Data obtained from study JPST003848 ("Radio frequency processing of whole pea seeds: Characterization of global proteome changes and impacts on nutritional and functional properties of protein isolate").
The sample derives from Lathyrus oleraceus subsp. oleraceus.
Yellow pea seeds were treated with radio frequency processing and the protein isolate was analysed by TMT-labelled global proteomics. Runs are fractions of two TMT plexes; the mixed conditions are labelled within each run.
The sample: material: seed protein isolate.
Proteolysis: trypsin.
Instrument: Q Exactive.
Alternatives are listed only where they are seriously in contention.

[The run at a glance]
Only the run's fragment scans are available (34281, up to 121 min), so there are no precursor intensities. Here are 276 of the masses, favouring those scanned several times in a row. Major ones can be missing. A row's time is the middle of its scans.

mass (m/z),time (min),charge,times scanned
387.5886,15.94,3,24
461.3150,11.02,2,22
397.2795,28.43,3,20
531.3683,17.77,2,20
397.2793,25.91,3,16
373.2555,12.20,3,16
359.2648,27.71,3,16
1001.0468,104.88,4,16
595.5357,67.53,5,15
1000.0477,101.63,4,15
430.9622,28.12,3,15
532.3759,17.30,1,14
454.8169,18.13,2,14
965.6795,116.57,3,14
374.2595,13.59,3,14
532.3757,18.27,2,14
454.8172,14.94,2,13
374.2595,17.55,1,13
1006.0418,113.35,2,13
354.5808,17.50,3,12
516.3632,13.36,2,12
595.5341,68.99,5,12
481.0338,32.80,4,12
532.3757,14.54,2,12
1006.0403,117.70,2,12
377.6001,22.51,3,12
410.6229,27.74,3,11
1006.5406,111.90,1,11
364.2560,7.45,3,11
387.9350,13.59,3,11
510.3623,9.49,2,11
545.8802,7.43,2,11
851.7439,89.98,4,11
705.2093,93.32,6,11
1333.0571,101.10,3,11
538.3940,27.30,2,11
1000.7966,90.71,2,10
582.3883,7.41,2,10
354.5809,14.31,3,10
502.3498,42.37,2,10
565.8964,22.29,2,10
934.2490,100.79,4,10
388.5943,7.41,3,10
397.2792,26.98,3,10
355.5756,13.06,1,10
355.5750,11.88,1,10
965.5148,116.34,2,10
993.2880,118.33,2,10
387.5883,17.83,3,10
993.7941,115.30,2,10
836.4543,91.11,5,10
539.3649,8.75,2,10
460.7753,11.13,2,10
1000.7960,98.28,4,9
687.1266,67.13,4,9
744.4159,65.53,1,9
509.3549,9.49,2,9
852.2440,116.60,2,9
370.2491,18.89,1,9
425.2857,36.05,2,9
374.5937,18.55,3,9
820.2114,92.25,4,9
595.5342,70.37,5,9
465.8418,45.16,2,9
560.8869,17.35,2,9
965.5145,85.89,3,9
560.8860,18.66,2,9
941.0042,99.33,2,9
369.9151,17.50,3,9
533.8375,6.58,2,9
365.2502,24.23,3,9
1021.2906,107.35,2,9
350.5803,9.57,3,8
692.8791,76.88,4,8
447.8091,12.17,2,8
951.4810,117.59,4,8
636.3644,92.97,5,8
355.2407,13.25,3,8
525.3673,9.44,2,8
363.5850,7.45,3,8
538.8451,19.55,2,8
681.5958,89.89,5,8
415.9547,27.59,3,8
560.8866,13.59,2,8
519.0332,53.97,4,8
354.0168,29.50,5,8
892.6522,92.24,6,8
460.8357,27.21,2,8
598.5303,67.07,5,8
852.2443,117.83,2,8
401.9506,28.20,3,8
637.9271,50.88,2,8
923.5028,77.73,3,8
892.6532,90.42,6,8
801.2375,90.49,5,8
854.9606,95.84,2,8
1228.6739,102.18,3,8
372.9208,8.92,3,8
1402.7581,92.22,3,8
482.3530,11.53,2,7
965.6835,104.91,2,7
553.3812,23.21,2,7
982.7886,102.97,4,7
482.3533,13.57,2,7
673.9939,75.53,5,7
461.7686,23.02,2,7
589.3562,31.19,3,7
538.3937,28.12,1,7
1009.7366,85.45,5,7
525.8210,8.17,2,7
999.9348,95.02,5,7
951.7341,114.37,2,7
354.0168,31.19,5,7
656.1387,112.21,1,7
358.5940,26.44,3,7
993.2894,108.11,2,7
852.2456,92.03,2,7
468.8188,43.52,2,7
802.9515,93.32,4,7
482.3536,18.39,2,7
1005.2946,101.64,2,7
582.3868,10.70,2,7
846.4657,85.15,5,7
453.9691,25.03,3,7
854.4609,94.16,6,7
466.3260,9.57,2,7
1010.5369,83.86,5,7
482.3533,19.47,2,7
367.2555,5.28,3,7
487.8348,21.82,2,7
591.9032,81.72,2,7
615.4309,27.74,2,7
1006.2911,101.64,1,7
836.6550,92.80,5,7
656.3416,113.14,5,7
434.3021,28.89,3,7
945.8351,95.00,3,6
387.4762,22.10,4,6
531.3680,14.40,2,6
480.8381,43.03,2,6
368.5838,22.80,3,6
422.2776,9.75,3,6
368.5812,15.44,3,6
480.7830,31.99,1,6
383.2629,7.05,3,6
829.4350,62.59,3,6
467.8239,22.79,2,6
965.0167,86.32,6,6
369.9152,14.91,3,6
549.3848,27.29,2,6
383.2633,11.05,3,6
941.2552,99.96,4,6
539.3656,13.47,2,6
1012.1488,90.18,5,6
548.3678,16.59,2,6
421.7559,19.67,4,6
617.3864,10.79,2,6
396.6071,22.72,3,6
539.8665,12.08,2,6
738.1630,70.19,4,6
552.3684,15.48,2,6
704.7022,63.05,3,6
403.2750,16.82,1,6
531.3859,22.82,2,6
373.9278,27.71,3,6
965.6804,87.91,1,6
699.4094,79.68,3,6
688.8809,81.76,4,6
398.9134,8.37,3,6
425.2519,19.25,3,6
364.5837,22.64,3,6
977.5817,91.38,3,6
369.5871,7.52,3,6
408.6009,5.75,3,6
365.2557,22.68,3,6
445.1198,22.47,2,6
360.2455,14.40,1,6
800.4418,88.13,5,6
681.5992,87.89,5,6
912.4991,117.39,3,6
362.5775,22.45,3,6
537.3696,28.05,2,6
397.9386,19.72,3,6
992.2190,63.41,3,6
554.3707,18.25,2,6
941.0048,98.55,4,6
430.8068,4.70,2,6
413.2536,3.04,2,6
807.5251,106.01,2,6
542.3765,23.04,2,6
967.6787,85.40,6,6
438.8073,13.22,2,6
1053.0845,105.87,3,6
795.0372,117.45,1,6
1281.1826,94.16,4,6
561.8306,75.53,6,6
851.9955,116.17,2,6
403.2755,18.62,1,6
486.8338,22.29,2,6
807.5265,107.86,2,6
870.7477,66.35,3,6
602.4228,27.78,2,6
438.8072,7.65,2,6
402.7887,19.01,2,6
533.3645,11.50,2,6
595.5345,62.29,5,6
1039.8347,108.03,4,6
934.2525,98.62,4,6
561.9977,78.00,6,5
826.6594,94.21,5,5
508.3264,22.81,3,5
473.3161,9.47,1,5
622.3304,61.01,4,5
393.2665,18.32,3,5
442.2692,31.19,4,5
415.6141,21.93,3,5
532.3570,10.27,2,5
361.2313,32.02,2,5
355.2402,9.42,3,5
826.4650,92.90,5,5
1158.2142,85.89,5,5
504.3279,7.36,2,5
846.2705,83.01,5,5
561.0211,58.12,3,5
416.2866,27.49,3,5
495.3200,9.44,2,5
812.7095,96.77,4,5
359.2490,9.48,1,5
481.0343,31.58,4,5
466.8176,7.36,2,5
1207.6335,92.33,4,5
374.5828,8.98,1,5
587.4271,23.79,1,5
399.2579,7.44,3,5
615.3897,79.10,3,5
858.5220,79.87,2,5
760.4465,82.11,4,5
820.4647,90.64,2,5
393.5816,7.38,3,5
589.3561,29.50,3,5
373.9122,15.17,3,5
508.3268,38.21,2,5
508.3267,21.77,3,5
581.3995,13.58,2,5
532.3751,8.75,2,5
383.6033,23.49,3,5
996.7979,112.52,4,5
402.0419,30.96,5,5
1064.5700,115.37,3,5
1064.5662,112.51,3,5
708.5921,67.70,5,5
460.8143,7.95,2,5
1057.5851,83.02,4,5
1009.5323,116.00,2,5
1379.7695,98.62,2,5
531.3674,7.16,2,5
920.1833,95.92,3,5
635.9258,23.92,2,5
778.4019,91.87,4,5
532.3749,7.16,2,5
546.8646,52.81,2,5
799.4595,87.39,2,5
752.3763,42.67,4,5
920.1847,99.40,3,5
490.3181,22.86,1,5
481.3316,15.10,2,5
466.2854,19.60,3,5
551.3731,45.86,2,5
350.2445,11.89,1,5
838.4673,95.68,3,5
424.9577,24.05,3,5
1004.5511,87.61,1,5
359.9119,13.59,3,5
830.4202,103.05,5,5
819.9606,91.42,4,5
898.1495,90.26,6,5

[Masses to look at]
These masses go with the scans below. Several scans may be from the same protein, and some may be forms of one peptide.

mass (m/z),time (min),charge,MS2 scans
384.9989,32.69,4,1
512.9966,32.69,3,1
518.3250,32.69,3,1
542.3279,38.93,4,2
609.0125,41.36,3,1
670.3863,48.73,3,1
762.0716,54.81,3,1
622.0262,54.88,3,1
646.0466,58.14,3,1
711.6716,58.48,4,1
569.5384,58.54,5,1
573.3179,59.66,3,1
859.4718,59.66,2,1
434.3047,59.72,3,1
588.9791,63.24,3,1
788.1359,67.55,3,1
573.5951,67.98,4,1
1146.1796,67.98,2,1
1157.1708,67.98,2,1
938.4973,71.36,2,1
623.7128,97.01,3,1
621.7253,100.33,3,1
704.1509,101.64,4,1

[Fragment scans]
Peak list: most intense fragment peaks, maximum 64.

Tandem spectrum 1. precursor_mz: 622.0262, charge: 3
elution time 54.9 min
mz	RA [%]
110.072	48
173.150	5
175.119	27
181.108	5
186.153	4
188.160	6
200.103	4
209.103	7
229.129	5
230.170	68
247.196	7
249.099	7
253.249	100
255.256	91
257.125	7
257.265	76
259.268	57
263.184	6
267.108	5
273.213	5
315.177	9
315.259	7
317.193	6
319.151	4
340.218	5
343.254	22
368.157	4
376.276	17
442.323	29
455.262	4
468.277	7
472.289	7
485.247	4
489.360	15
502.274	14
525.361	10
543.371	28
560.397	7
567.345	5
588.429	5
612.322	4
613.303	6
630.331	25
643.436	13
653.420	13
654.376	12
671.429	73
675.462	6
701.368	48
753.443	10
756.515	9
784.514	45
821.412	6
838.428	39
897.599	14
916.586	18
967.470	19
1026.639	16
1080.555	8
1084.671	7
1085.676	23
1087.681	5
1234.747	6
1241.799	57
Fragment annotation:
y(1) +R: 175.119
y(3) +AA: 317.193
y(5) +GQ: 502.274
y(6) +Q: 630.331
y(7) +A: 701.368
y(8) +H: 838.428
y(9) +E: 967.470
y(10) +L: 1080.555
b(1) +(tmt)-L: 343.254
b(2) +V: 442.323
b(3) +T: 543.371
b(4) +Q: 671.429
b(5) +L: 784.514
b(6) +L: 897.599
b(7) +E: 1026.639
b(9) +HA: 1234.747
y(2)-NH3: 229.129
y(5)-NH3: 485.247
y(6)-NH3: 613.303
b(3)-H2O: 525.361
b(4)-H2O: 653.420
a(1): 315.259
a(4): 643.436
a(5): 756.515
int. HA-CO: 181.108
int. AQ: 200.103
int. HA: 209.103
int. EH-H2O: 249.099
int. AQG: 257.125
int. EH: 267.108
imm(H): 110.072
intact tag: 230.170
Proposed peptide: (tmt)-LVTQLLEHAQGQAAR (99%)
From: Eukaryotic translation initiation factor 3 subunit E (KIW84_056879, A0A9D4X241)

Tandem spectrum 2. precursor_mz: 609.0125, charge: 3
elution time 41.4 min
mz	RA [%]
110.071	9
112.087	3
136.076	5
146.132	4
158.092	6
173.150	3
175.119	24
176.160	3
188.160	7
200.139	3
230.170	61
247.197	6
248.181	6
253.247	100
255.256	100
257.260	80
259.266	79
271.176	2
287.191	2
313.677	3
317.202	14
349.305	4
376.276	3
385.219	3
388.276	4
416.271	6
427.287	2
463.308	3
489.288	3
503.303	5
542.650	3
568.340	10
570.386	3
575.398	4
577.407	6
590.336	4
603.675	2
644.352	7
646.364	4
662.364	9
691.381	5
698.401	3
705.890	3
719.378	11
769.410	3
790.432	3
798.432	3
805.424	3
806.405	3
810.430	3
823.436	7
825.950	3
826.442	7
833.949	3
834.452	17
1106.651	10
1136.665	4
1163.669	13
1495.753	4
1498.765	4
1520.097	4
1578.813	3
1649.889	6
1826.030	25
Fragment annotation:
y(1) +R: 175.119
y(5): 662.364
y(7) +SK(tmt): 1106.651
b(1) +(tmt)-S: 317.202
b(2) +V: 416.271
b(3) +S: 503.303
b(4) +S: 590.336
b(5) +E: 719.378
b(6) +S: 806.405
b(7) +K(tmt): 1163.669
b(10)++ +P(ox)FN: 769.410
y(1)-NH3: 158.092
y(2)-NH3: 271.176
y(3)-NH3: 385.219
a(2): 388.276
a(5): 691.381
imm(R-NH3): 112.087
intact tag: 230.170
Proposed peptide: (tmt)-SVSSESK(tmt)P(ox)FNLR (75%)
From: Cupin type-1 domain-containing protein (KIW84_056028, A0A9D4X1R0), if the peptide is right

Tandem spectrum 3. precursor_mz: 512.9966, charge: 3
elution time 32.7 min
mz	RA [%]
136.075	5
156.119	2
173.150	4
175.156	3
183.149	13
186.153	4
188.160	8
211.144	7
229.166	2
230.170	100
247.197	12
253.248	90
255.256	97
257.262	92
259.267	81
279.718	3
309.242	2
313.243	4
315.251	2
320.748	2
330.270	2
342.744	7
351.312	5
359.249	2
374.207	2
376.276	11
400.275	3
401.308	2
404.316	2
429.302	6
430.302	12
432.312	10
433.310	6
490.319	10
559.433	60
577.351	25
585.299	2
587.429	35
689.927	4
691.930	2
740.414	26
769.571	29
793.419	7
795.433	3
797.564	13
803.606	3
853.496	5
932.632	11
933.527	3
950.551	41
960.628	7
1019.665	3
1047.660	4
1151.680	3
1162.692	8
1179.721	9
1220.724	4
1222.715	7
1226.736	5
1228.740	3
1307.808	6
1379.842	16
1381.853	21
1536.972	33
Fragment annotation:
y(1) +K(tmt): 376.276
y(2) +N: 490.319
y(3) +S: 577.351
y(4) +Y: 740.414
y(5) +I: 853.496
y(6) +P: 950.551
b(1) +(tmt)-K(tmt): 587.429
b(2)++ +P: 342.744
b(3) +I: 797.564
b(4) +Y: 960.628
b(5) +S: 1047.660
y(1)-NH3: 359.249
y(6)-NH3: 933.527
a(1): 559.433
a(3): 769.571
a(4): 932.632
a(5): 1019.665
precursor: 1536.972
int. PIY: 374.207
imm(Y): 136.075
intact tag: 230.170
Proposed peptide: (tmt)-K(tmt)PIYSNK(tmt) (99%)
From: Cupin type-1 domain-containing protein (KIW84_056028, A0A9D4X1R0)

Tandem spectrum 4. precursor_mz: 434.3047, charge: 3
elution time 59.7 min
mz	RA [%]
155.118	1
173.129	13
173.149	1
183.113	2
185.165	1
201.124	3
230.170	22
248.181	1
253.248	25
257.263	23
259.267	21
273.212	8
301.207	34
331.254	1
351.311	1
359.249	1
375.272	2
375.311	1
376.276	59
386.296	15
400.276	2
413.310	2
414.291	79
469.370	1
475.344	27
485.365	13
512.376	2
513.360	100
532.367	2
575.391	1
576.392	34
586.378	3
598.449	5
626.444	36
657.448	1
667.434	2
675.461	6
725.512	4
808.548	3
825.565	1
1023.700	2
Fragment annotation:
y(1) +K(tmt): 376.276
y(2) +V: 475.344
y(3) +T: 576.392
y(4) +V: 675.461
b(1) +(tmt)-A: 301.207
b(2) +I: 414.291
b(3) +V: 513.360
b(4) +I: 626.444
b(5) +V: 725.512
y(1)-NH3: 359.249
y(4)-H2O: 657.448
b(6)-H2O: 808.548
a(1): 273.212
a(2): 386.296
a(3): 485.365
a(4): 598.449
int. VT-CO: 173.129
int. VT-H2O: 183.113
int. VT: 201.124
intact tag: 230.170
Proposed peptide: (tmt)-AIVIVTVK(tmt) (99%)
From: Cupin type-1 domain-containing protein (KIW84_056028, A0A9D4X1R0)

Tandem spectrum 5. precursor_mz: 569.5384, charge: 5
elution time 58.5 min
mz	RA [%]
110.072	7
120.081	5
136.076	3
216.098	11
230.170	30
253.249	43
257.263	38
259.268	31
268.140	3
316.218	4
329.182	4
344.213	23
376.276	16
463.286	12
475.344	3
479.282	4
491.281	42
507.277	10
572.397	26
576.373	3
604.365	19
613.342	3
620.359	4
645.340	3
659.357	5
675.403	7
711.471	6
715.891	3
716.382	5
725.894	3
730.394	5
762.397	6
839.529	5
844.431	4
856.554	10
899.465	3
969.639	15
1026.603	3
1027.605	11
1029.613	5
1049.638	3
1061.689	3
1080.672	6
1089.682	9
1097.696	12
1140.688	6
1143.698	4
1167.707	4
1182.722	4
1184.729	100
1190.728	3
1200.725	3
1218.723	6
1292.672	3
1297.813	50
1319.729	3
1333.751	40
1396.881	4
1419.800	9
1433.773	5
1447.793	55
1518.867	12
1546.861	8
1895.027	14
Fragment annotation:
y(1) +K(tmt): 376.276
y(2) +V: 475.344
y(3) +P: 572.397
y(5) +QR: 856.554
y(6) +I: 969.639
y(7) +Q: 1097.696
y(8) +S: 1184.729
y(9) +I: 1297.813
y(10) +V: 1396.881
b(1) +(tmt)-N: 344.213
b(2) +F: 491.281
b(3) +L: 604.365
b(4) +A: 675.403
b(6) +GK(tmt): 1089.682
b(7) +E: 1218.723
b(8) +D: 1333.751
b(9) +N: 1447.793
b(10) +V: 1546.861
y(4)-NH3: 711.471
y(5)-NH3: 839.529
y(7)-NH3: 1080.672
y(8)-NH3: 1167.707
b(9)-NH3++: 715.891
a(1): 316.218
a(2): 463.286
a(3): 576.373
a(6): 1061.689
a(7): 1190.728
a(9): 1419.800
a(10): 1518.867
int. SQ: 216.098
int. ISQ: 329.182
int. GK(tmt)ED: 659.357
int. K(tmt)EDN: 716.382
imm(F): 120.081
intact tag: 230.170
Proposed peptide: (tmt)-NFLAGK(tmt)EDNVISQIQRPVK(tmt) (99%)
From: Cupin type-1 domain-containing protein (KIW84_056028, A0A9D4X1R0)

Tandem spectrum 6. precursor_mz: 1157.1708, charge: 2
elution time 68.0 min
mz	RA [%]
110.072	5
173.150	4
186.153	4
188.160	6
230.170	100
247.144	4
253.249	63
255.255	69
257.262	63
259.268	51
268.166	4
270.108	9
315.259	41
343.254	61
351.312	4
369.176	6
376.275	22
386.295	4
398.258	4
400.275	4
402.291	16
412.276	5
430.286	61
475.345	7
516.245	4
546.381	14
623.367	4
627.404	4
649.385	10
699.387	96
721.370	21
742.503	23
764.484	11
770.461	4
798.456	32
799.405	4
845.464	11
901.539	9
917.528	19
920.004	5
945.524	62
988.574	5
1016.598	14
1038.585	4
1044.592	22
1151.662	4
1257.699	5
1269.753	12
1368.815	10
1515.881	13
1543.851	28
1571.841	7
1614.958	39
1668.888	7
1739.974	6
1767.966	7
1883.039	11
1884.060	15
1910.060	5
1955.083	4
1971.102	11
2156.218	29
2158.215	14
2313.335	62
Fragment annotation: none
Proposed peptide: unidentified

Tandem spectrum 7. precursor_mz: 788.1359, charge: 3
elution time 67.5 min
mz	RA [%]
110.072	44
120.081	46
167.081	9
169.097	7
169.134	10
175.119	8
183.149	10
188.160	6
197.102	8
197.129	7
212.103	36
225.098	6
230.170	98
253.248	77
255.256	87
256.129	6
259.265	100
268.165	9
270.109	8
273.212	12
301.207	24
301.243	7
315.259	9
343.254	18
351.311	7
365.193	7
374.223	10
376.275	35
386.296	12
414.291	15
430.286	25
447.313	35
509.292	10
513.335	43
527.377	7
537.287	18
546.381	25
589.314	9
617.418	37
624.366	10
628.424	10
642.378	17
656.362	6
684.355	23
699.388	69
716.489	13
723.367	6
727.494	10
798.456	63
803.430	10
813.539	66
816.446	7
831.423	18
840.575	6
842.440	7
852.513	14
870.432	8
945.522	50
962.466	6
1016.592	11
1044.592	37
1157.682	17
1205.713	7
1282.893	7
Fragment annotation:
y(2) +K(tmt)A: 447.313
y(3) +V: 546.381
y(4) +A: 617.418
y(5) +V: 716.489
y(6) +P: 813.539
y(10): 1205.713
b(1) +(tmt)-L: 343.254
b(2) +S: 430.286
b(5) +PGD: 699.388
b(6) +V: 798.456
b(7) +F: 945.522
b(8) +V: 1044.592
b(9) +I: 1157.682
a(1): 315.259
a(8): 1016.592
int. PAS: 256.129
int. PVA: 268.165
int. PGD: 270.109
int. PASHPV: 589.314
imm(H): 110.072
imm(F): 120.081
intact tag: 230.170
Proposed peptide: (tmt)-LSPGDVFVIPASHPVAVK(tmt)A (99%)
From: Cupin type-1 domain-containing protein (KIW84_056028, A0A9D4X1R0)

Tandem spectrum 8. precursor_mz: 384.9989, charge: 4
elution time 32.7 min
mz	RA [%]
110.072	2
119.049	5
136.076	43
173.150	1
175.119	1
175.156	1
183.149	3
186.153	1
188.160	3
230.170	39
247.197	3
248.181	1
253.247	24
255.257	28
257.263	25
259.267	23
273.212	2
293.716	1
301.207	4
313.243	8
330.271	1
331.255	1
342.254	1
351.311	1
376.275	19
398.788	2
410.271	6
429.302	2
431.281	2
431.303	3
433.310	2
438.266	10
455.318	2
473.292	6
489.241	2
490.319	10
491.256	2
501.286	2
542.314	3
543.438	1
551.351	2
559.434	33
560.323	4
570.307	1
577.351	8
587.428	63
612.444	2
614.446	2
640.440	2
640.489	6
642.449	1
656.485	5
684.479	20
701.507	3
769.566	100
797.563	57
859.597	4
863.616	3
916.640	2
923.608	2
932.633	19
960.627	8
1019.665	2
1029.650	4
The same neutral mass as scan 3, at another charge and at about the same time. Shared peaks include that scan's b(1), b(3), b(4), y(1), y(2) and y(3).
Fragment annotation:
y(1) +K(tmt): 376.275
y(2) +N: 490.319
y(3) +S: 577.351
b(1) +(tmt)-K(tmt): 587.428
b(2) +P: 684.479
b(3) +I: 797.563
b(4) +Y: 960.627
y(2)-NH3: 473.292
y(3)-NH3: 560.323
b(5)-H2O: 1029.650
a(1): 559.434
a(2): 656.485
a(3): 769.566
a(4): 932.633
imm(Y): 136.076
intact tag: 230.170
Proposed peptide: (tmt)-K(tmt)PIYSNK(tmt) (99%)
From: Cupin type-1 domain-containing protein (KIW84_056028, A0A9D4X1R0)

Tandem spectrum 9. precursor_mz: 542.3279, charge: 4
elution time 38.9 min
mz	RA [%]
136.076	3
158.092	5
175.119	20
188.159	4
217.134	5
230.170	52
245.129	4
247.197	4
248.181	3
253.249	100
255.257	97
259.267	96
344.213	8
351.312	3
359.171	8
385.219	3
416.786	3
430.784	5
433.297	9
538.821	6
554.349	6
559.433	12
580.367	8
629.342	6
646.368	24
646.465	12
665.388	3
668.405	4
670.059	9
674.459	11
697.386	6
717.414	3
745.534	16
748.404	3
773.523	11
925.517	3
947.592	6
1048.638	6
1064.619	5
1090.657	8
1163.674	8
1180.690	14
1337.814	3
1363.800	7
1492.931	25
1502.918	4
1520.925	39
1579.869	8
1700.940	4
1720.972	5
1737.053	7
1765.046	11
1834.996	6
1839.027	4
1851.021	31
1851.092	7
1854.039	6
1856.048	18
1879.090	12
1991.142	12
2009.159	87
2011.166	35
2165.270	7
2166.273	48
Fragment annotation:
y(1) +R: 175.119
y(5): 646.368
y(7) +SK(tmt): 1090.657
y(10)++ +SSE: 697.386
y(12) +SV: 1579.869
b(2) +(tmt)-K(tmt)S: 674.459
b(3) +V: 773.523
b(4)++ +S: 430.784
b(5) +S: 947.592
b(6)++ +E: 538.821
b(7) +S: 1163.674
b(8) +K(tmt): 1520.925
b(10) +PF: 1765.046
b(11) +N: 1879.090
y(1)-NH3: 158.092
y(3)-NH3: 385.219
y(5)-NH3: 629.342
b(8)-H2O: 1502.918
a(1): 559.433
a(2): 646.465
a(3): 745.534
a(8): 1492.931
a(10): 1737.053
a(11): 1851.092
precursor: 2166.273
int. PFN: 359.171
intact tag: 230.170
Proposed peptide: (tmt)-K(tmt)SVSSESK(tmt)PFNLR (99%)
From: Cupin type-1 domain-containing protein (KIW84_056028, A0A9D4X1R0)

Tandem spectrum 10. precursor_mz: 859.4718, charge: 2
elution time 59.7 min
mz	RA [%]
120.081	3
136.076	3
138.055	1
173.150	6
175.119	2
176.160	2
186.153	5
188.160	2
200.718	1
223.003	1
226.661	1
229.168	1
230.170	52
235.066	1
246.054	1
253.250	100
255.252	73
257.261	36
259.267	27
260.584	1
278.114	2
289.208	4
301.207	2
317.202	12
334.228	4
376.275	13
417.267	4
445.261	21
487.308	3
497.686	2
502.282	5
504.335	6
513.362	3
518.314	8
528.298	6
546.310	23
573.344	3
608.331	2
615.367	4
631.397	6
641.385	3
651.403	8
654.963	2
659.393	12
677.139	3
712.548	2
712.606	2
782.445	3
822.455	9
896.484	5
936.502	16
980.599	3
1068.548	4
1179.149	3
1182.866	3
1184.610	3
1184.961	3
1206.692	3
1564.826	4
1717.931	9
Fragment annotation:
y(1) +K(tmt): 376.275
y(2) +Q: 504.335
y(3) +F: 651.403
y(4) +M: 782.445
y(5) +N: 896.484
b(1) +(tmt)-S: 317.202
b(2) +Q: 445.261
b(3) +T: 546.310
b(4) +I: 659.393
b(5) +Y: 822.455
b(6) +N: 936.502
y(2)-NH3: 487.308
b(3)-H2O: 528.298
b(4)-H2O: 641.385
a(1): 289.208
a(2): 417.267
a(3): 518.314
a(4): 631.397
precursor: 1717.931
imm(F): 120.081
imm(Y): 136.076
intact tag: 230.170
Proposed peptide: (tmt)-SQTIYNMFQK(tmt) (99%)
From: AAA+ ATPase domain-containing protein (KIW84_070795, A0A9D4VH48)

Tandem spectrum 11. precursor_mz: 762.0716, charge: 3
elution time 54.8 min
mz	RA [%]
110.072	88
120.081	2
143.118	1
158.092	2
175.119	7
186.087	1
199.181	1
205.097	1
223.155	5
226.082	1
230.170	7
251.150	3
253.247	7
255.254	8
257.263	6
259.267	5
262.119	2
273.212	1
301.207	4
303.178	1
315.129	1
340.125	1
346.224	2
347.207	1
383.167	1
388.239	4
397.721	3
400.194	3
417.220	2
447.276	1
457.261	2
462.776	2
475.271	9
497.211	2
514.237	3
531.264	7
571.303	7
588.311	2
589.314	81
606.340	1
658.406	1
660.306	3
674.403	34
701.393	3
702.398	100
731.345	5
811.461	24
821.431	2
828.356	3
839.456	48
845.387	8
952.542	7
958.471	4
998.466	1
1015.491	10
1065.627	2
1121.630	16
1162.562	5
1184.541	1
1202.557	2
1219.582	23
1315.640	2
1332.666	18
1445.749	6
Fragment annotation:
y(1) +R: 175.119
y(2) +Q: 303.178
y(3) +N: 417.220
y(4) +N: 531.264
y(5) +E: 660.306
y(6) +A: 731.345
y(7) +N: 845.387
y(8) +I: 958.471
y(9) +G: 1015.491
y(10) +F: 1162.562
y(11) +G: 1219.582
y(12) +L: 1332.666
y(13) +L: 1445.749
b(1) +(tmt)-A: 301.207
b(2) +S: 388.239
b(3) +S: 475.271
b(4) +N: 589.314
b(5) +L: 702.398
b(6) +H: 839.456
b(7) +L: 952.542
b(8) +L: 1065.627
y(1)-NH3: 158.092
y(3)-NH3: 400.194
y(4)-NH3: 514.237
y(7)-NH3: 828.356
y(9)-NH3: 998.466
y(11)-NH3: 1202.557
y(12)-NH3: 1315.640
b(3)-H2O: 457.261
b(4)-H2O: 571.303
a(1): 273.212
a(3): 447.276
a(5): 674.403
a(6): 811.461
int. NA: 186.087
int. GF: 205.097
int. LH-CO: 223.155
int. LH: 251.150
int. GFG: 262.119
int. NAE: 315.129
imm(H): 110.072
imm(F): 120.081
intact tag: 230.170
Proposed peptide: (tmt)-ASSNLHLLGFGINAENNQR (99%)
From: Cupin type-1 domain-containing protein (KIW84_056028, A0A9D4X1R0)

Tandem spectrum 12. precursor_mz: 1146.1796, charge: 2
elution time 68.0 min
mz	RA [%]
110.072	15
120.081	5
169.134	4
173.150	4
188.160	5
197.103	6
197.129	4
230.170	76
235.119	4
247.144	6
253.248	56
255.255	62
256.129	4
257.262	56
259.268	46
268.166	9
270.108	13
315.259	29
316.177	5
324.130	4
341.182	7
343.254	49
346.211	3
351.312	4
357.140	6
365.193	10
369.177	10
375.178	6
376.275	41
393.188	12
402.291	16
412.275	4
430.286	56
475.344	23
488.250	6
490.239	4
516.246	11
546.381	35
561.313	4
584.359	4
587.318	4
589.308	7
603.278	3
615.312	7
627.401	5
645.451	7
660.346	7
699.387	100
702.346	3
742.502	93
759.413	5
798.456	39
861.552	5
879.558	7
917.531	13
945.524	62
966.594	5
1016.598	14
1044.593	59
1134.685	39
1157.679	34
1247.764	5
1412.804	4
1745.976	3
Compared with scan 7, this peptide measures about 71.04 Da lighter. Recurring here: scan 7's b(1), b(2), b(5), b(6), b(7), b(8) and b(9). Shifted by that mass: scan 7's y(2) to 376.275 (y(1) here), y(3) to 475.344 (y(2) here), y(4) to 546.381 (y(3) here), y(5) to 645.451 (y(4) here), y(6) to 742.502 (y(5) here).
Fragment annotation:
y(1) +K(tmt): 376.275
y(2) +V: 475.344
y(3) +A: 546.381
y(4) +V: 645.451
y(5) +P: 742.502
y(6) +H: 879.558
y(7) +S: 966.594
y(9) +PA: 1134.685
y(10) +I: 1247.764
b(1) +(tmt)-L: 343.254
b(2) +S: 430.286
b(4) +PG: 584.359
b(5) +D: 699.387
b(6) +V: 798.456
b(7) +F: 945.524
b(8) +V: 1044.593
b(9) +I: 1157.679
b(12) +PAS: 1412.804
b(15) +HPV: 1745.976
b(2)-H2O: 412.275
a(1): 315.259
a(2): 402.291
a(7): 917.531
a(8): 1016.598
int. PV-CO: 169.134
int. PV: 197.129
int. HP: 235.119
int. VF: 247.144
int. PAS: 256.129
int. PVA: 268.166
int. PGD: 270.108
int. VFV: 346.211
int. SPGD: 357.140
int. PGDV: 369.177
int. PASH: 393.188
int. PASHP: 490.239
int. PGDVF: 516.246
int. PASHPV: 589.308
int. PGDVFV: 615.312
imm(H): 110.072
imm(F): 120.081
intact tag: 230.170
Proposed peptide: (tmt)-LSPGDVFVIPASHPVAVK(tmt) (99%)
From: Cupin type-1 domain-containing protein (KIW84_056028, A0A9D4X1R0)

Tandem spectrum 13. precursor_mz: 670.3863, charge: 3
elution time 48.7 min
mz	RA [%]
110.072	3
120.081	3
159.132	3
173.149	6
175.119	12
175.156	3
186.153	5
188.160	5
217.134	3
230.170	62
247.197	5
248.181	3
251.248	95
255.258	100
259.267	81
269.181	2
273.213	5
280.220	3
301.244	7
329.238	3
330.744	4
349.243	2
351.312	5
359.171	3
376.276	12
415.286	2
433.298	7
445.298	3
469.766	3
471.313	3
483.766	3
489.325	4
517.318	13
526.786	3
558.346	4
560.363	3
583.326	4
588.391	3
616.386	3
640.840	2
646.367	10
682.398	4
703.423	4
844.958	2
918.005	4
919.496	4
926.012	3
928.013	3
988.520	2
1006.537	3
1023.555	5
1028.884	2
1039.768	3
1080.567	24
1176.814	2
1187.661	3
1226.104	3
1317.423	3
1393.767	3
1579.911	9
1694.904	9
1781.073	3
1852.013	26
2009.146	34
Fragment annotation:
y(1) +R: 175.119
y(5): 646.367
y(10): 1393.767
b(2) +(tmt)-K(lac)S: 517.318
b(3) +V: 616.386
b(4) +S: 703.423
b(6) +SE: 919.496
b(7) +S: 1006.537
b(8)++ +K(tmt): 682.398
b(12)++: 918.005
b(7)-H2O: 988.520
a(2): 489.325
a(3): 588.391
precursor: 2009.146
imm(F): 120.081
intact tag: 230.170
Proposed peptide: (tmt)-K(lac)SVSSESK(tmt)PFNLR (40%)
From: Cupin type-1 domain-containing protein (KIW84_056028, A0A9D4X1R0), if the peptide is right

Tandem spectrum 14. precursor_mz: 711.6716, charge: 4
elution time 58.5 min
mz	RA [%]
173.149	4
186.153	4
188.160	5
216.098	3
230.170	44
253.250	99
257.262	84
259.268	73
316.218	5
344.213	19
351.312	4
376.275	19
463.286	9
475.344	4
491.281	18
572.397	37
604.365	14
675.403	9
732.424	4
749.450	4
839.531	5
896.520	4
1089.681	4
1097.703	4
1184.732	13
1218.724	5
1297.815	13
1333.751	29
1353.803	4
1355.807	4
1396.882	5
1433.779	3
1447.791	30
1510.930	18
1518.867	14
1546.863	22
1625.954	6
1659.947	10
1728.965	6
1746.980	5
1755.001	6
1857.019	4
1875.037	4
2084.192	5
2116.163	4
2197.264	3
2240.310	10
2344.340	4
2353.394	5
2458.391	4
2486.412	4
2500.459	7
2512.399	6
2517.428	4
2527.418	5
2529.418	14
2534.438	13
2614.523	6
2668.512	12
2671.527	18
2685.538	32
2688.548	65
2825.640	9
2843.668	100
The same neutral mass as scan 5, at another charge and at about the same time. Shared peaks include scan 5's b(10), y(1), y(2), y(3), y(7), y(8), y(9) and y(10).
Fragment annotation:
y(1) +K(tmt): 376.275
y(2) +V: 475.344
y(3) +P: 572.397
y(7): 1097.703
y(8) +S: 1184.732
y(9) +I: 1297.815
y(10) +V: 1396.882
y(11) +N: 1510.930
y(12) +D: 1625.954
y(13) +E: 1755.001
y(16) +AGK(tmt): 2240.310
y(17) +L: 2353.394
y(18) +F: 2500.459
b(1) +(tmt)-N: 344.213
b(2) +F: 491.281
b(3) +L: 604.365
b(4) +A: 675.403
b(5) +G: 732.424
b(6) +K(tmt): 1089.681
b(7) +E: 1218.724
b(8) +D: 1333.751
b(9) +N: 1447.791
b(10) +V: 1546.863
b(11) +I: 1659.947
b(12) +S: 1746.980
b(13) +Q: 1875.037
b(15) +IQ: 2116.163
y(5)-NH3: 839.531
b(12)-H2O: 1728.965
b(13)-H2O: 1857.019
a(1): 316.218
a(2): 463.286
a(10): 1518.867
precursor: 2843.668
intact tag: 230.170
Proposed peptide: (tmt)-NFLAGK(tmt)EDNVISQIQRPVK(tmt) (99%)
From: Cupin type-1 domain-containing protein (KIW84_056028, A0A9D4X1R0)

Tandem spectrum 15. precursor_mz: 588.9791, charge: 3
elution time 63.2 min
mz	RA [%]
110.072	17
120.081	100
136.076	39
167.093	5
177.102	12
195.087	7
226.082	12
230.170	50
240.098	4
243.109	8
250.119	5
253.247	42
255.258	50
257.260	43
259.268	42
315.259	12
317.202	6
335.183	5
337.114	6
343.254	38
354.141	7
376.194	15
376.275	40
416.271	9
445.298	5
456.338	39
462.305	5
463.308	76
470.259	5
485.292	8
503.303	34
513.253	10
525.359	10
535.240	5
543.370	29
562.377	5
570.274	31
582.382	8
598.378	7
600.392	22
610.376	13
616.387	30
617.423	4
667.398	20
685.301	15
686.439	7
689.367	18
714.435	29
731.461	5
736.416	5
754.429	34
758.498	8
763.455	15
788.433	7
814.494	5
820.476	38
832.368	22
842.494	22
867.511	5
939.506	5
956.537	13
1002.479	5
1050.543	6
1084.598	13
Fragment annotation:
y(4): 376.194
y(5) +H: 513.253
y(6) +G: 570.274
y(7) +D: 685.301
y(8) +F: 832.368
y(10) +GI: 1002.479
b(1) +(tmt)-S: 317.202
b(2) +V: 416.271
b(3) +S: 503.303
b(4) +L: 616.387
b(5) +F: 763.455
b(6) +G: 820.476
b(3)-H2O: 485.292
b(4)-H2O: 598.378
imm(H): 110.072
imm(F): 120.081
intact tag: 230.170
Proposed peptide: (tmt)-SVSLFGIFDGHGGSR (99%)
From: protein-serine/threonine phosphatase (KIW84_052420, A0A9D4WQ20)

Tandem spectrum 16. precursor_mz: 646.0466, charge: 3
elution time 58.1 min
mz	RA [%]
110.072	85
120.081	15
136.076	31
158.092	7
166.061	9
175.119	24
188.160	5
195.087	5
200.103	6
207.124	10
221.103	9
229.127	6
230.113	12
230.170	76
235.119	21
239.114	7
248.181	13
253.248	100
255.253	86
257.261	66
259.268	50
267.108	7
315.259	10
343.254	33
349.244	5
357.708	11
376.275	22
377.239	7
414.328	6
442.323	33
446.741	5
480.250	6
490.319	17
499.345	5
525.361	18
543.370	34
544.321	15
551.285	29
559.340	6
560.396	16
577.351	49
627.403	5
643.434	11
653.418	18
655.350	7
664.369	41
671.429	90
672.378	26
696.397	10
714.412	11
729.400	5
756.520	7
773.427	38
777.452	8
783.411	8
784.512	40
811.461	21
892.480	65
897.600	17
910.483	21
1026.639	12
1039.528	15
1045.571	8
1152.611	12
Fragment annotation:
y(1) +R: 175.119
y(5): 544.321
y(6) +Q: 672.378
y(7) +T: 773.427
y(8) +H: 910.483
y(9) +E: 1039.528
y(10) +L: 1152.611
b(1) +(tmt)-L: 343.254
b(2) +V: 442.323
b(3) +T: 543.370
b(4) +Q: 671.429
b(5) +I: 784.512
b(6) +L: 897.600
b(7) +E: 1026.639
y(1)-NH3: 158.092
y(2)-NH3: 229.127
y(6)-NH3: 655.350
y(8)-H2O: 892.480
y(8)-H2O++: 446.741
b(3)-H2O: 525.361
b(4)-H2O: 653.418
a(1): 315.259
a(2): 414.328
a(4): 643.434
a(5): 756.520
int. QA: 200.103
int. HT-H2O: 221.103
int. TQ: 230.113
int. HT: 239.114
int. EH: 267.108
imm(H): 110.072
intact tag: 230.170
Proposed peptide: (tmt)-LVTQILEHTQAQVAR (99%)
From: a variant or close relative of Eukaryotic translation initiation factor 3 subunit E (KIW84_056879, A0A9D4X241)

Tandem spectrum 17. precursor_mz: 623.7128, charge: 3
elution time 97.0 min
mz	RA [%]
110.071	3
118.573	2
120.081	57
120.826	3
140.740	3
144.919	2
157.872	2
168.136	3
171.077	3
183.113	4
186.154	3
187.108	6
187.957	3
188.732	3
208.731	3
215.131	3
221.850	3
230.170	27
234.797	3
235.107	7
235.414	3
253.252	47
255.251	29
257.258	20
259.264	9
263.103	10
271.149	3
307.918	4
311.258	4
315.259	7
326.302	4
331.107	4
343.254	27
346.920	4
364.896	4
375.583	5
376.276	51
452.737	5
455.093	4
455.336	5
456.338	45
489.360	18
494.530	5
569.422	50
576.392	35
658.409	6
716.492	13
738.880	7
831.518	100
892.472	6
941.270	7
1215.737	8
Fragment annotation:
y(1) +K(tmt): 376.276
y(2) +L: 489.360
y(3) +S: 576.392
b(1) +(tmt)-L: 343.254
b(2) +L: 456.338
b(3) +L: 569.422
b(4) +F: 716.492
b(5) +D: 831.518
a(1): 315.259
int. FS: 235.107
int. FD: 263.103
imm(F): 120.081
intact tag: 230.170
Proposed peptide: (tmt)-LLLFDVTDFSLK(tmt) (95%)
From: a variant or close relative of AAA+ ATPase domain-containing protein (KIW84_070795, A0A9D4VH48)

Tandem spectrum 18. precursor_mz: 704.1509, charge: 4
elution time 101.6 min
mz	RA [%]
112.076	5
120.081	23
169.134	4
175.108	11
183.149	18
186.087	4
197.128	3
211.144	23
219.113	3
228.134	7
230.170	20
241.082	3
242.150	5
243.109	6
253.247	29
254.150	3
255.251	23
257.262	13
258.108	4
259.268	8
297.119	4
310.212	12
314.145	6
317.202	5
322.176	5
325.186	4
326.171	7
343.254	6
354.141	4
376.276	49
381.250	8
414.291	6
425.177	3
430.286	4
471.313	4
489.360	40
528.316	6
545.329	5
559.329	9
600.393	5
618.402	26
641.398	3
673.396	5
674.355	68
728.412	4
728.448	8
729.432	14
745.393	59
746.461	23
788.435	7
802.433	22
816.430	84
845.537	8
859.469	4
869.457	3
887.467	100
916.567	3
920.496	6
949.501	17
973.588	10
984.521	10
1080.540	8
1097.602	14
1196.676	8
Fragment annotation:
y(1) +K(tmt): 376.276
y(2) +L: 489.360
y(3) +E: 618.402
y(4) +Q: 746.461
y(5) +V: 845.537
y(6) +A: 916.567
y(7) +G: 973.588
b(1) +(tmt)-S: 317.202
b(2) +L: 430.286
b(3) +E: 559.329
b(4) +D: 674.355
b(5) +A: 745.393
b(6) +A: 816.430
b(7) +A: 887.467
b(8) +P: 984.521
b(9) +L: 1097.602
b(10) +V: 1196.676
y(3)-H2O: 600.393
y(4)-H2O: 728.448
y(4)-NH3: 729.432
b(7)-H2O: 869.457
a(6): 788.435
a(7): 859.469
int. PL-CO: 183.149
int. NA: 186.087
int. PL: 211.144
int. AF: 219.113
int. VQ: 228.134
int. LQ: 242.150
int. QN: 243.109
int. QE: 258.108
int. PLV: 310.212
int. QNA: 314.145
int. APLV: 381.250
int. PLVAF: 528.316
int. PLVAFL: 641.398
imm(F): 120.081
intact tag: 230.170
Proposed peptide: (tmt)-SLEDAAAPLVAFLQNAGAVQELK(tmt) (99%)
From: Eukaryotic translation initiation factor 3 subunit E (KIW84_056879, A0A9D4X241)

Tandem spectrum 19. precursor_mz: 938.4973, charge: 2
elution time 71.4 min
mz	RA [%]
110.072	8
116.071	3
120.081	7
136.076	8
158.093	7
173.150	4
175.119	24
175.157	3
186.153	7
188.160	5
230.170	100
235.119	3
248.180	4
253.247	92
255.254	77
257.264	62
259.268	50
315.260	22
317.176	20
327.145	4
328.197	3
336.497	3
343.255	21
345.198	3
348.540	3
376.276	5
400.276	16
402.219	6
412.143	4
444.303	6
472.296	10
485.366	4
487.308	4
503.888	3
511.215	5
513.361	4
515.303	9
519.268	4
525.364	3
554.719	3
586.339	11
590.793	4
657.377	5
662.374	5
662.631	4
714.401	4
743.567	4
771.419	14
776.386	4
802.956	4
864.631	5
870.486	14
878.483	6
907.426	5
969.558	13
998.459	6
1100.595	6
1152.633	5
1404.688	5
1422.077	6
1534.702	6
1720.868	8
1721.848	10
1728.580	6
Fragment annotation:
y(1) +R: 175.119
y(4) +GTW: 519.268
y(6) +WA: 776.386
y(7) +M: 907.426
y(13): 1404.688
b(1) +(tmt)-I: 343.255
b(2) +E: 472.296
b(3) +N: 586.339
b(4) +A: 657.377
b(5) +G: 714.401
b(6) +G: 771.419
b(7) +V: 870.486
b(8) +V: 969.558
b(9) +M: 1100.595
y(1)-NH3: 158.093
a(1): 315.260
a(2): 444.303
intact tag: 230.170
Proposed peptide: (tmt)-IENAGGVVMWAGTWR (90%)
From: protein-serine/threonine phosphatase (KIW84_052420, A0A9D4WQ20)

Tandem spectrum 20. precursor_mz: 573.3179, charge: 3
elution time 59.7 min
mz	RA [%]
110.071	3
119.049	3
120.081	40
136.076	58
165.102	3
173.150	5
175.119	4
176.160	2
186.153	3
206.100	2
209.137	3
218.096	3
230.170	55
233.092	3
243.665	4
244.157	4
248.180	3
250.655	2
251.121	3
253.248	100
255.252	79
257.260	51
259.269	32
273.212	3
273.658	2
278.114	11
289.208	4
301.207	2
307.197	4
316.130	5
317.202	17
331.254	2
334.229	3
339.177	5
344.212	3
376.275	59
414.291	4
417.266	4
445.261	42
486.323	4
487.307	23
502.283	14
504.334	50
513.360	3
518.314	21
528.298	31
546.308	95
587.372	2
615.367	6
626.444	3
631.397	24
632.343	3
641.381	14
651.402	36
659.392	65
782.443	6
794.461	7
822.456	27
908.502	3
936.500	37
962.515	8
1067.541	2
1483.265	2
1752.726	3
The same neutral mass as scan 10, in a different charge state and at about the same time. Recurring here: scan 10's b(3), b(4), b(5), b(6), y(1), y(2), y(3) and y(4).
Fragment annotation:
y(1) +K(tmt): 376.275
y(2) +Q: 504.334
y(3) +F: 651.402
y(4) +M: 782.443
b(1) +(tmt)-S: 317.202
b(2) +Q: 445.261
b(3) +T: 546.308
b(4) +I: 659.392
b(5) +Y: 822.456
b(6) +N: 936.500
b(7) +M: 1067.541
y(2)-H2O: 486.323
y(2)-NH3: 487.307
y(2)-NH3++: 244.157
b(3)-H2O: 528.298
b(4)-H2O: 641.381
a(1): 289.208
a(2): 417.266
a(3): 518.314
a(4): 631.397
a(5): 794.461
a(6): 908.502
int. YN: 278.114
imm(F): 120.081
imm(Y): 136.076
intact tag: 230.170
Proposed peptide: (tmt)-SQTIYNMFQK(tmt) (99%)
From: AAA+ ATPase domain-containing protein (KIW84_070795, A0A9D4VH48)

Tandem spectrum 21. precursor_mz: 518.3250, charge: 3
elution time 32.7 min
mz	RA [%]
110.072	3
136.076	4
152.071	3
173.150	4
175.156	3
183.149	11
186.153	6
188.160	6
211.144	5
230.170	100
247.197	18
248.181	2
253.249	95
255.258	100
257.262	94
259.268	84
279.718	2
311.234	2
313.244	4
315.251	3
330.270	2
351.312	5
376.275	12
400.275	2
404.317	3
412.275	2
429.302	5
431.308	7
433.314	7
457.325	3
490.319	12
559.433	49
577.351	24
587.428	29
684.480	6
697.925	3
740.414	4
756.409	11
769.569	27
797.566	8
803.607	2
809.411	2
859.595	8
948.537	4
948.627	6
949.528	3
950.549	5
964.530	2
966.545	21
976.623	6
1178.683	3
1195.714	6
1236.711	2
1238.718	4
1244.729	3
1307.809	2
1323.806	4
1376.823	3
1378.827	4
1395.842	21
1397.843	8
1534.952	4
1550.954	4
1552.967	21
Fragment annotation: none
Proposed peptide: unknown

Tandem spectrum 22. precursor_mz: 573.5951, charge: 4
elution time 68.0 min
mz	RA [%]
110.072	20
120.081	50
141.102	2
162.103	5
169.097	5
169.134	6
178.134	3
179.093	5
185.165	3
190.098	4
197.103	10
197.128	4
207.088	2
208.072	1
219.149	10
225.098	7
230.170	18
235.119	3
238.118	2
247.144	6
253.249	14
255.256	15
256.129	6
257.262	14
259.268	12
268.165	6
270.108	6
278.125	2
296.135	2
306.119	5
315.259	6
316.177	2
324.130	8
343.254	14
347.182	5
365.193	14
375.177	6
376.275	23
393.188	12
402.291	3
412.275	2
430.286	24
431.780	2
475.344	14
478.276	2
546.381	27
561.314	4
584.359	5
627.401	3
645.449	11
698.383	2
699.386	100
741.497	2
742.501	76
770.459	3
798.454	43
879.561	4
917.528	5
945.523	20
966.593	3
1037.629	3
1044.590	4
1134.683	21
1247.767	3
The same neutral mass as scan 12, in a different charge state and at about the same time. Recurring here: scan 12's y(2), y(3), y(4), y(5), y(6), y(7), y(9) and y(10).
Fragment annotation:
y(1) +K(tmt): 376.275
y(2) +V: 475.344
y(3) +A: 546.381
y(4) +V: 645.449
y(5) +P: 742.501
y(6) +H: 879.561
y(7) +S: 966.593
y(8) +A: 1037.629
y(9) +P: 1134.683
y(10) +I: 1247.767
b(1) +(tmt)-L: 343.254
b(2) +S: 430.286
b(4) +PG: 584.359
b(5) +D: 699.386
b(6) +V: 798.454
b(7) +F: 945.523
b(8) +V: 1044.590
b(2)-H2O: 412.275
a(1): 315.259
a(2): 402.291
a(6): 770.459
a(7): 917.528
int. PA-CO: 141.102
int. PA: 169.097
int. PV-CO: 169.134
int. SH-CO: 197.103
int. PV: 197.128
int. SH-H2O: 207.088
int. VF-CO: 219.149
int. SH: 225.098
int. HP: 235.119
int. PAS-H2O: 238.118
int. VF: 247.144
int. PAS: 256.129
int. PVA: 268.165
int. PGD: 270.108
int. ASH-H2O: 278.125
int. ASH: 296.135
int. PASH: 393.188
imm(H): 110.072
imm(F): 120.081
intact tag: 230.170
Proposed peptide: (tmt)-LSPGDVFVIPASHPVAVK(tmt) (99%)
From: Cupin type-1 domain-containing protein (KIW84_056028, A0A9D4X1R0)

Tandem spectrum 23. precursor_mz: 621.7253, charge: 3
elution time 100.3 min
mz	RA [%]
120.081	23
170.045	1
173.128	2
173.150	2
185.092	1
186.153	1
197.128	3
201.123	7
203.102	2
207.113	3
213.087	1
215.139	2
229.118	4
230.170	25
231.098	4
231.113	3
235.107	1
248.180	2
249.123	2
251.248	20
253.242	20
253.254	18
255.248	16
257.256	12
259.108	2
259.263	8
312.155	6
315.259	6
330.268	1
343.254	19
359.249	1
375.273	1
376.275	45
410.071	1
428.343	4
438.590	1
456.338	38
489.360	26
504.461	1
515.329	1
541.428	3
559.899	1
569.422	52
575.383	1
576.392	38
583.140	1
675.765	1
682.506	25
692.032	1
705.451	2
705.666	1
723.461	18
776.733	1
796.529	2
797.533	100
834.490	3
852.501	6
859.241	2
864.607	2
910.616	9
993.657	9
Fragment annotation:
y(1) +K(tmt): 376.275
y(2) +L: 489.360
y(3) +S: 576.392
y(4) +F: 723.461
y(5) +E: 852.501
b(1) +(tmt)-L: 343.254
b(2) +L: 456.338
b(3) +L: 569.422
b(4) +L: 682.506
b(5) +D: 797.533
b(6) +L: 910.616
y(1)-NH3: 359.249
y(4)-H2O: 705.451
y(5)-H2O: 834.490
b(7)-H2O: 993.657
a(1): 315.259
a(2): 428.343
a(3): 541.428
int. SL-CO: 173.128
int. LT-H2O: 197.128
int. SL: 201.123
int. TE-CO: 203.102
int. FS-CO: 207.113
int. TE-H2O: 213.087
int. LT: 215.139
int. LD: 229.118
int. TE: 231.098
int. FS: 235.107
imm(F): 120.081
intact tag: 230.170
Proposed peptide: (tmt)-LLLLDLTEFSLK(tmt) (99%)
From: AAA+ ATPase domain-containing protein (KIW84_070795, A0A9D4VH48)

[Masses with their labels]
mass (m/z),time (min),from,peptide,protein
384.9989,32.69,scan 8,(tmt)-K(tmt)PIYSNK(tmt),Cupin type-1 domain-containing protein (A0A9D4X1R0)
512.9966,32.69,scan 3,(tmt)-K(tmt)PIYSNK(tmt),Cupin type-1 domain-containing protein (A0A9D4X1R0)
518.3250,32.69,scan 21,unlabelled,-
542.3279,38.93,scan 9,(tmt)-K(tmt)SVSSESK(tmt)PFNLR,Cupin type-1 domain-containing protein (A0A9D4X1R0)
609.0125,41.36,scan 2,(tmt)-SVSSESK(tmt)P(ox)FNLR (uncertain),"Cupin type-1 domain-containing protein (A0A9D4X1R0), if the peptide is right"
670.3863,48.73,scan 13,(tmt)-K(lac)SVSSESK(tmt)PFNLR (only a guess),"Cupin type-1 domain-containing protein (A0A9D4X1R0), if the peptide is right"
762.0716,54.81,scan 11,(tmt)-ASSNLHLLGFGINAENNQR,Cupin type-1 domain-containing protein (A0A9D4X1R0)
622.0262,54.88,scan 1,(tmt)-LVTQLLEHAQGQAAR,Eukaryotic translation initiation factor 3 subunit E (A0A9D4X241)
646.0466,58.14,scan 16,(tmt)-LVTQILEHTQAQVAR,a variant or close relative of Eukaryotic translation initiation factor 3 subunit E (A0A9D4X241)
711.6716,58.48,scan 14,(tmt)-NFLAGK(tmt)EDNVISQIQRPVK(tmt),Cupin type-1 domain-containing protein (A0A9D4X1R0)
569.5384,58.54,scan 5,(tmt)-NFLAGK(tmt)EDNVISQIQRPVK(tmt),Cupin type-1 domain-containing protein (A0A9D4X1R0)
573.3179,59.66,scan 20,(tmt)-SQTIYNMFQK(tmt),AAA+ ATPase domain-containing protein (A0A9D4VH48)
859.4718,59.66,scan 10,(tmt)-SQTIYNMFQK(tmt),AAA+ ATPase domain-containing protein (A0A9D4VH48)
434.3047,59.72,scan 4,(tmt)-AIVIVTVK(tmt),Cupin type-1 domain-containing protein (A0A9D4X1R0)
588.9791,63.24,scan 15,(tmt)-SVSLFGIFDGHGGSR,protein-serine/threonine phosphatase (A0A9D4WQ20)
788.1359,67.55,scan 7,(tmt)-LSPGDVFVIPASHPVAVK(tmt)A,Cupin type-1 domain-containing protein (A0A9D4X1R0)
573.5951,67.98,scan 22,(tmt)-LSPGDVFVIPASHPVAVK(tmt),Cupin type-1 domain-containing protein (A0A9D4X1R0)
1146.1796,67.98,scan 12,(tmt)-LSPGDVFVIPASHPVAVK(tmt),Cupin type-1 domain-containing protein (A0A9D4X1R0)
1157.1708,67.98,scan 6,unlabelled,-
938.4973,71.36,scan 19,(tmt)-IENAGGVVMWAGTWR,protein-serine/threonine phosphatase (A0A9D4WQ20)
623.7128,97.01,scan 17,(tmt)-LLLFDVTDFSLK(tmt),a variant or close relative of AAA+ ATPase domain-containing protein (A0A9D4VH48)
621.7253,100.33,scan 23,(tmt)-LLLLDLTEFSLK(tmt),AAA+ ATPase domain-containing protein (A0A9D4VH48)
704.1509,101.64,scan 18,(tmt)-SLEDAAAPLVAFLQNAGAVQELK(tmt),Eukaryotic translation initiation factor 3 subunit E (A0A9D4X241)

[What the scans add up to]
- Scans 1, 16 and 18: 3 peptides of Eukaryotic translation initiation factor 3 subunit E (KIW84_056879, A0A9D4X241) or of its close relatives.
- Scans 3, 4, 5, 7, 8, 9, 11, 12, 14 and 22: 7 peptides of Cupin type-1 domain-containing protein (KIW84_056028, A0A9D4X1R0). These scans cover residues 245-257, 260-266, 307-314 and 359-414 of its 463 residues. Scans 2 and 13 may belong here too.
- Scans 10, 17, 20 and 23: 3 peptides of AAA+ ATPase domain-containing protein (KIW84_070795, A0A9D4VH48) or of its close relatives.
- Scans 15 and 19: 2 peptides of protein-serine/threonine phosphatase (KIW84_052420, A0A9D4WQ20). These scans cover residues 124-138 and 237-251 of its 363 residues.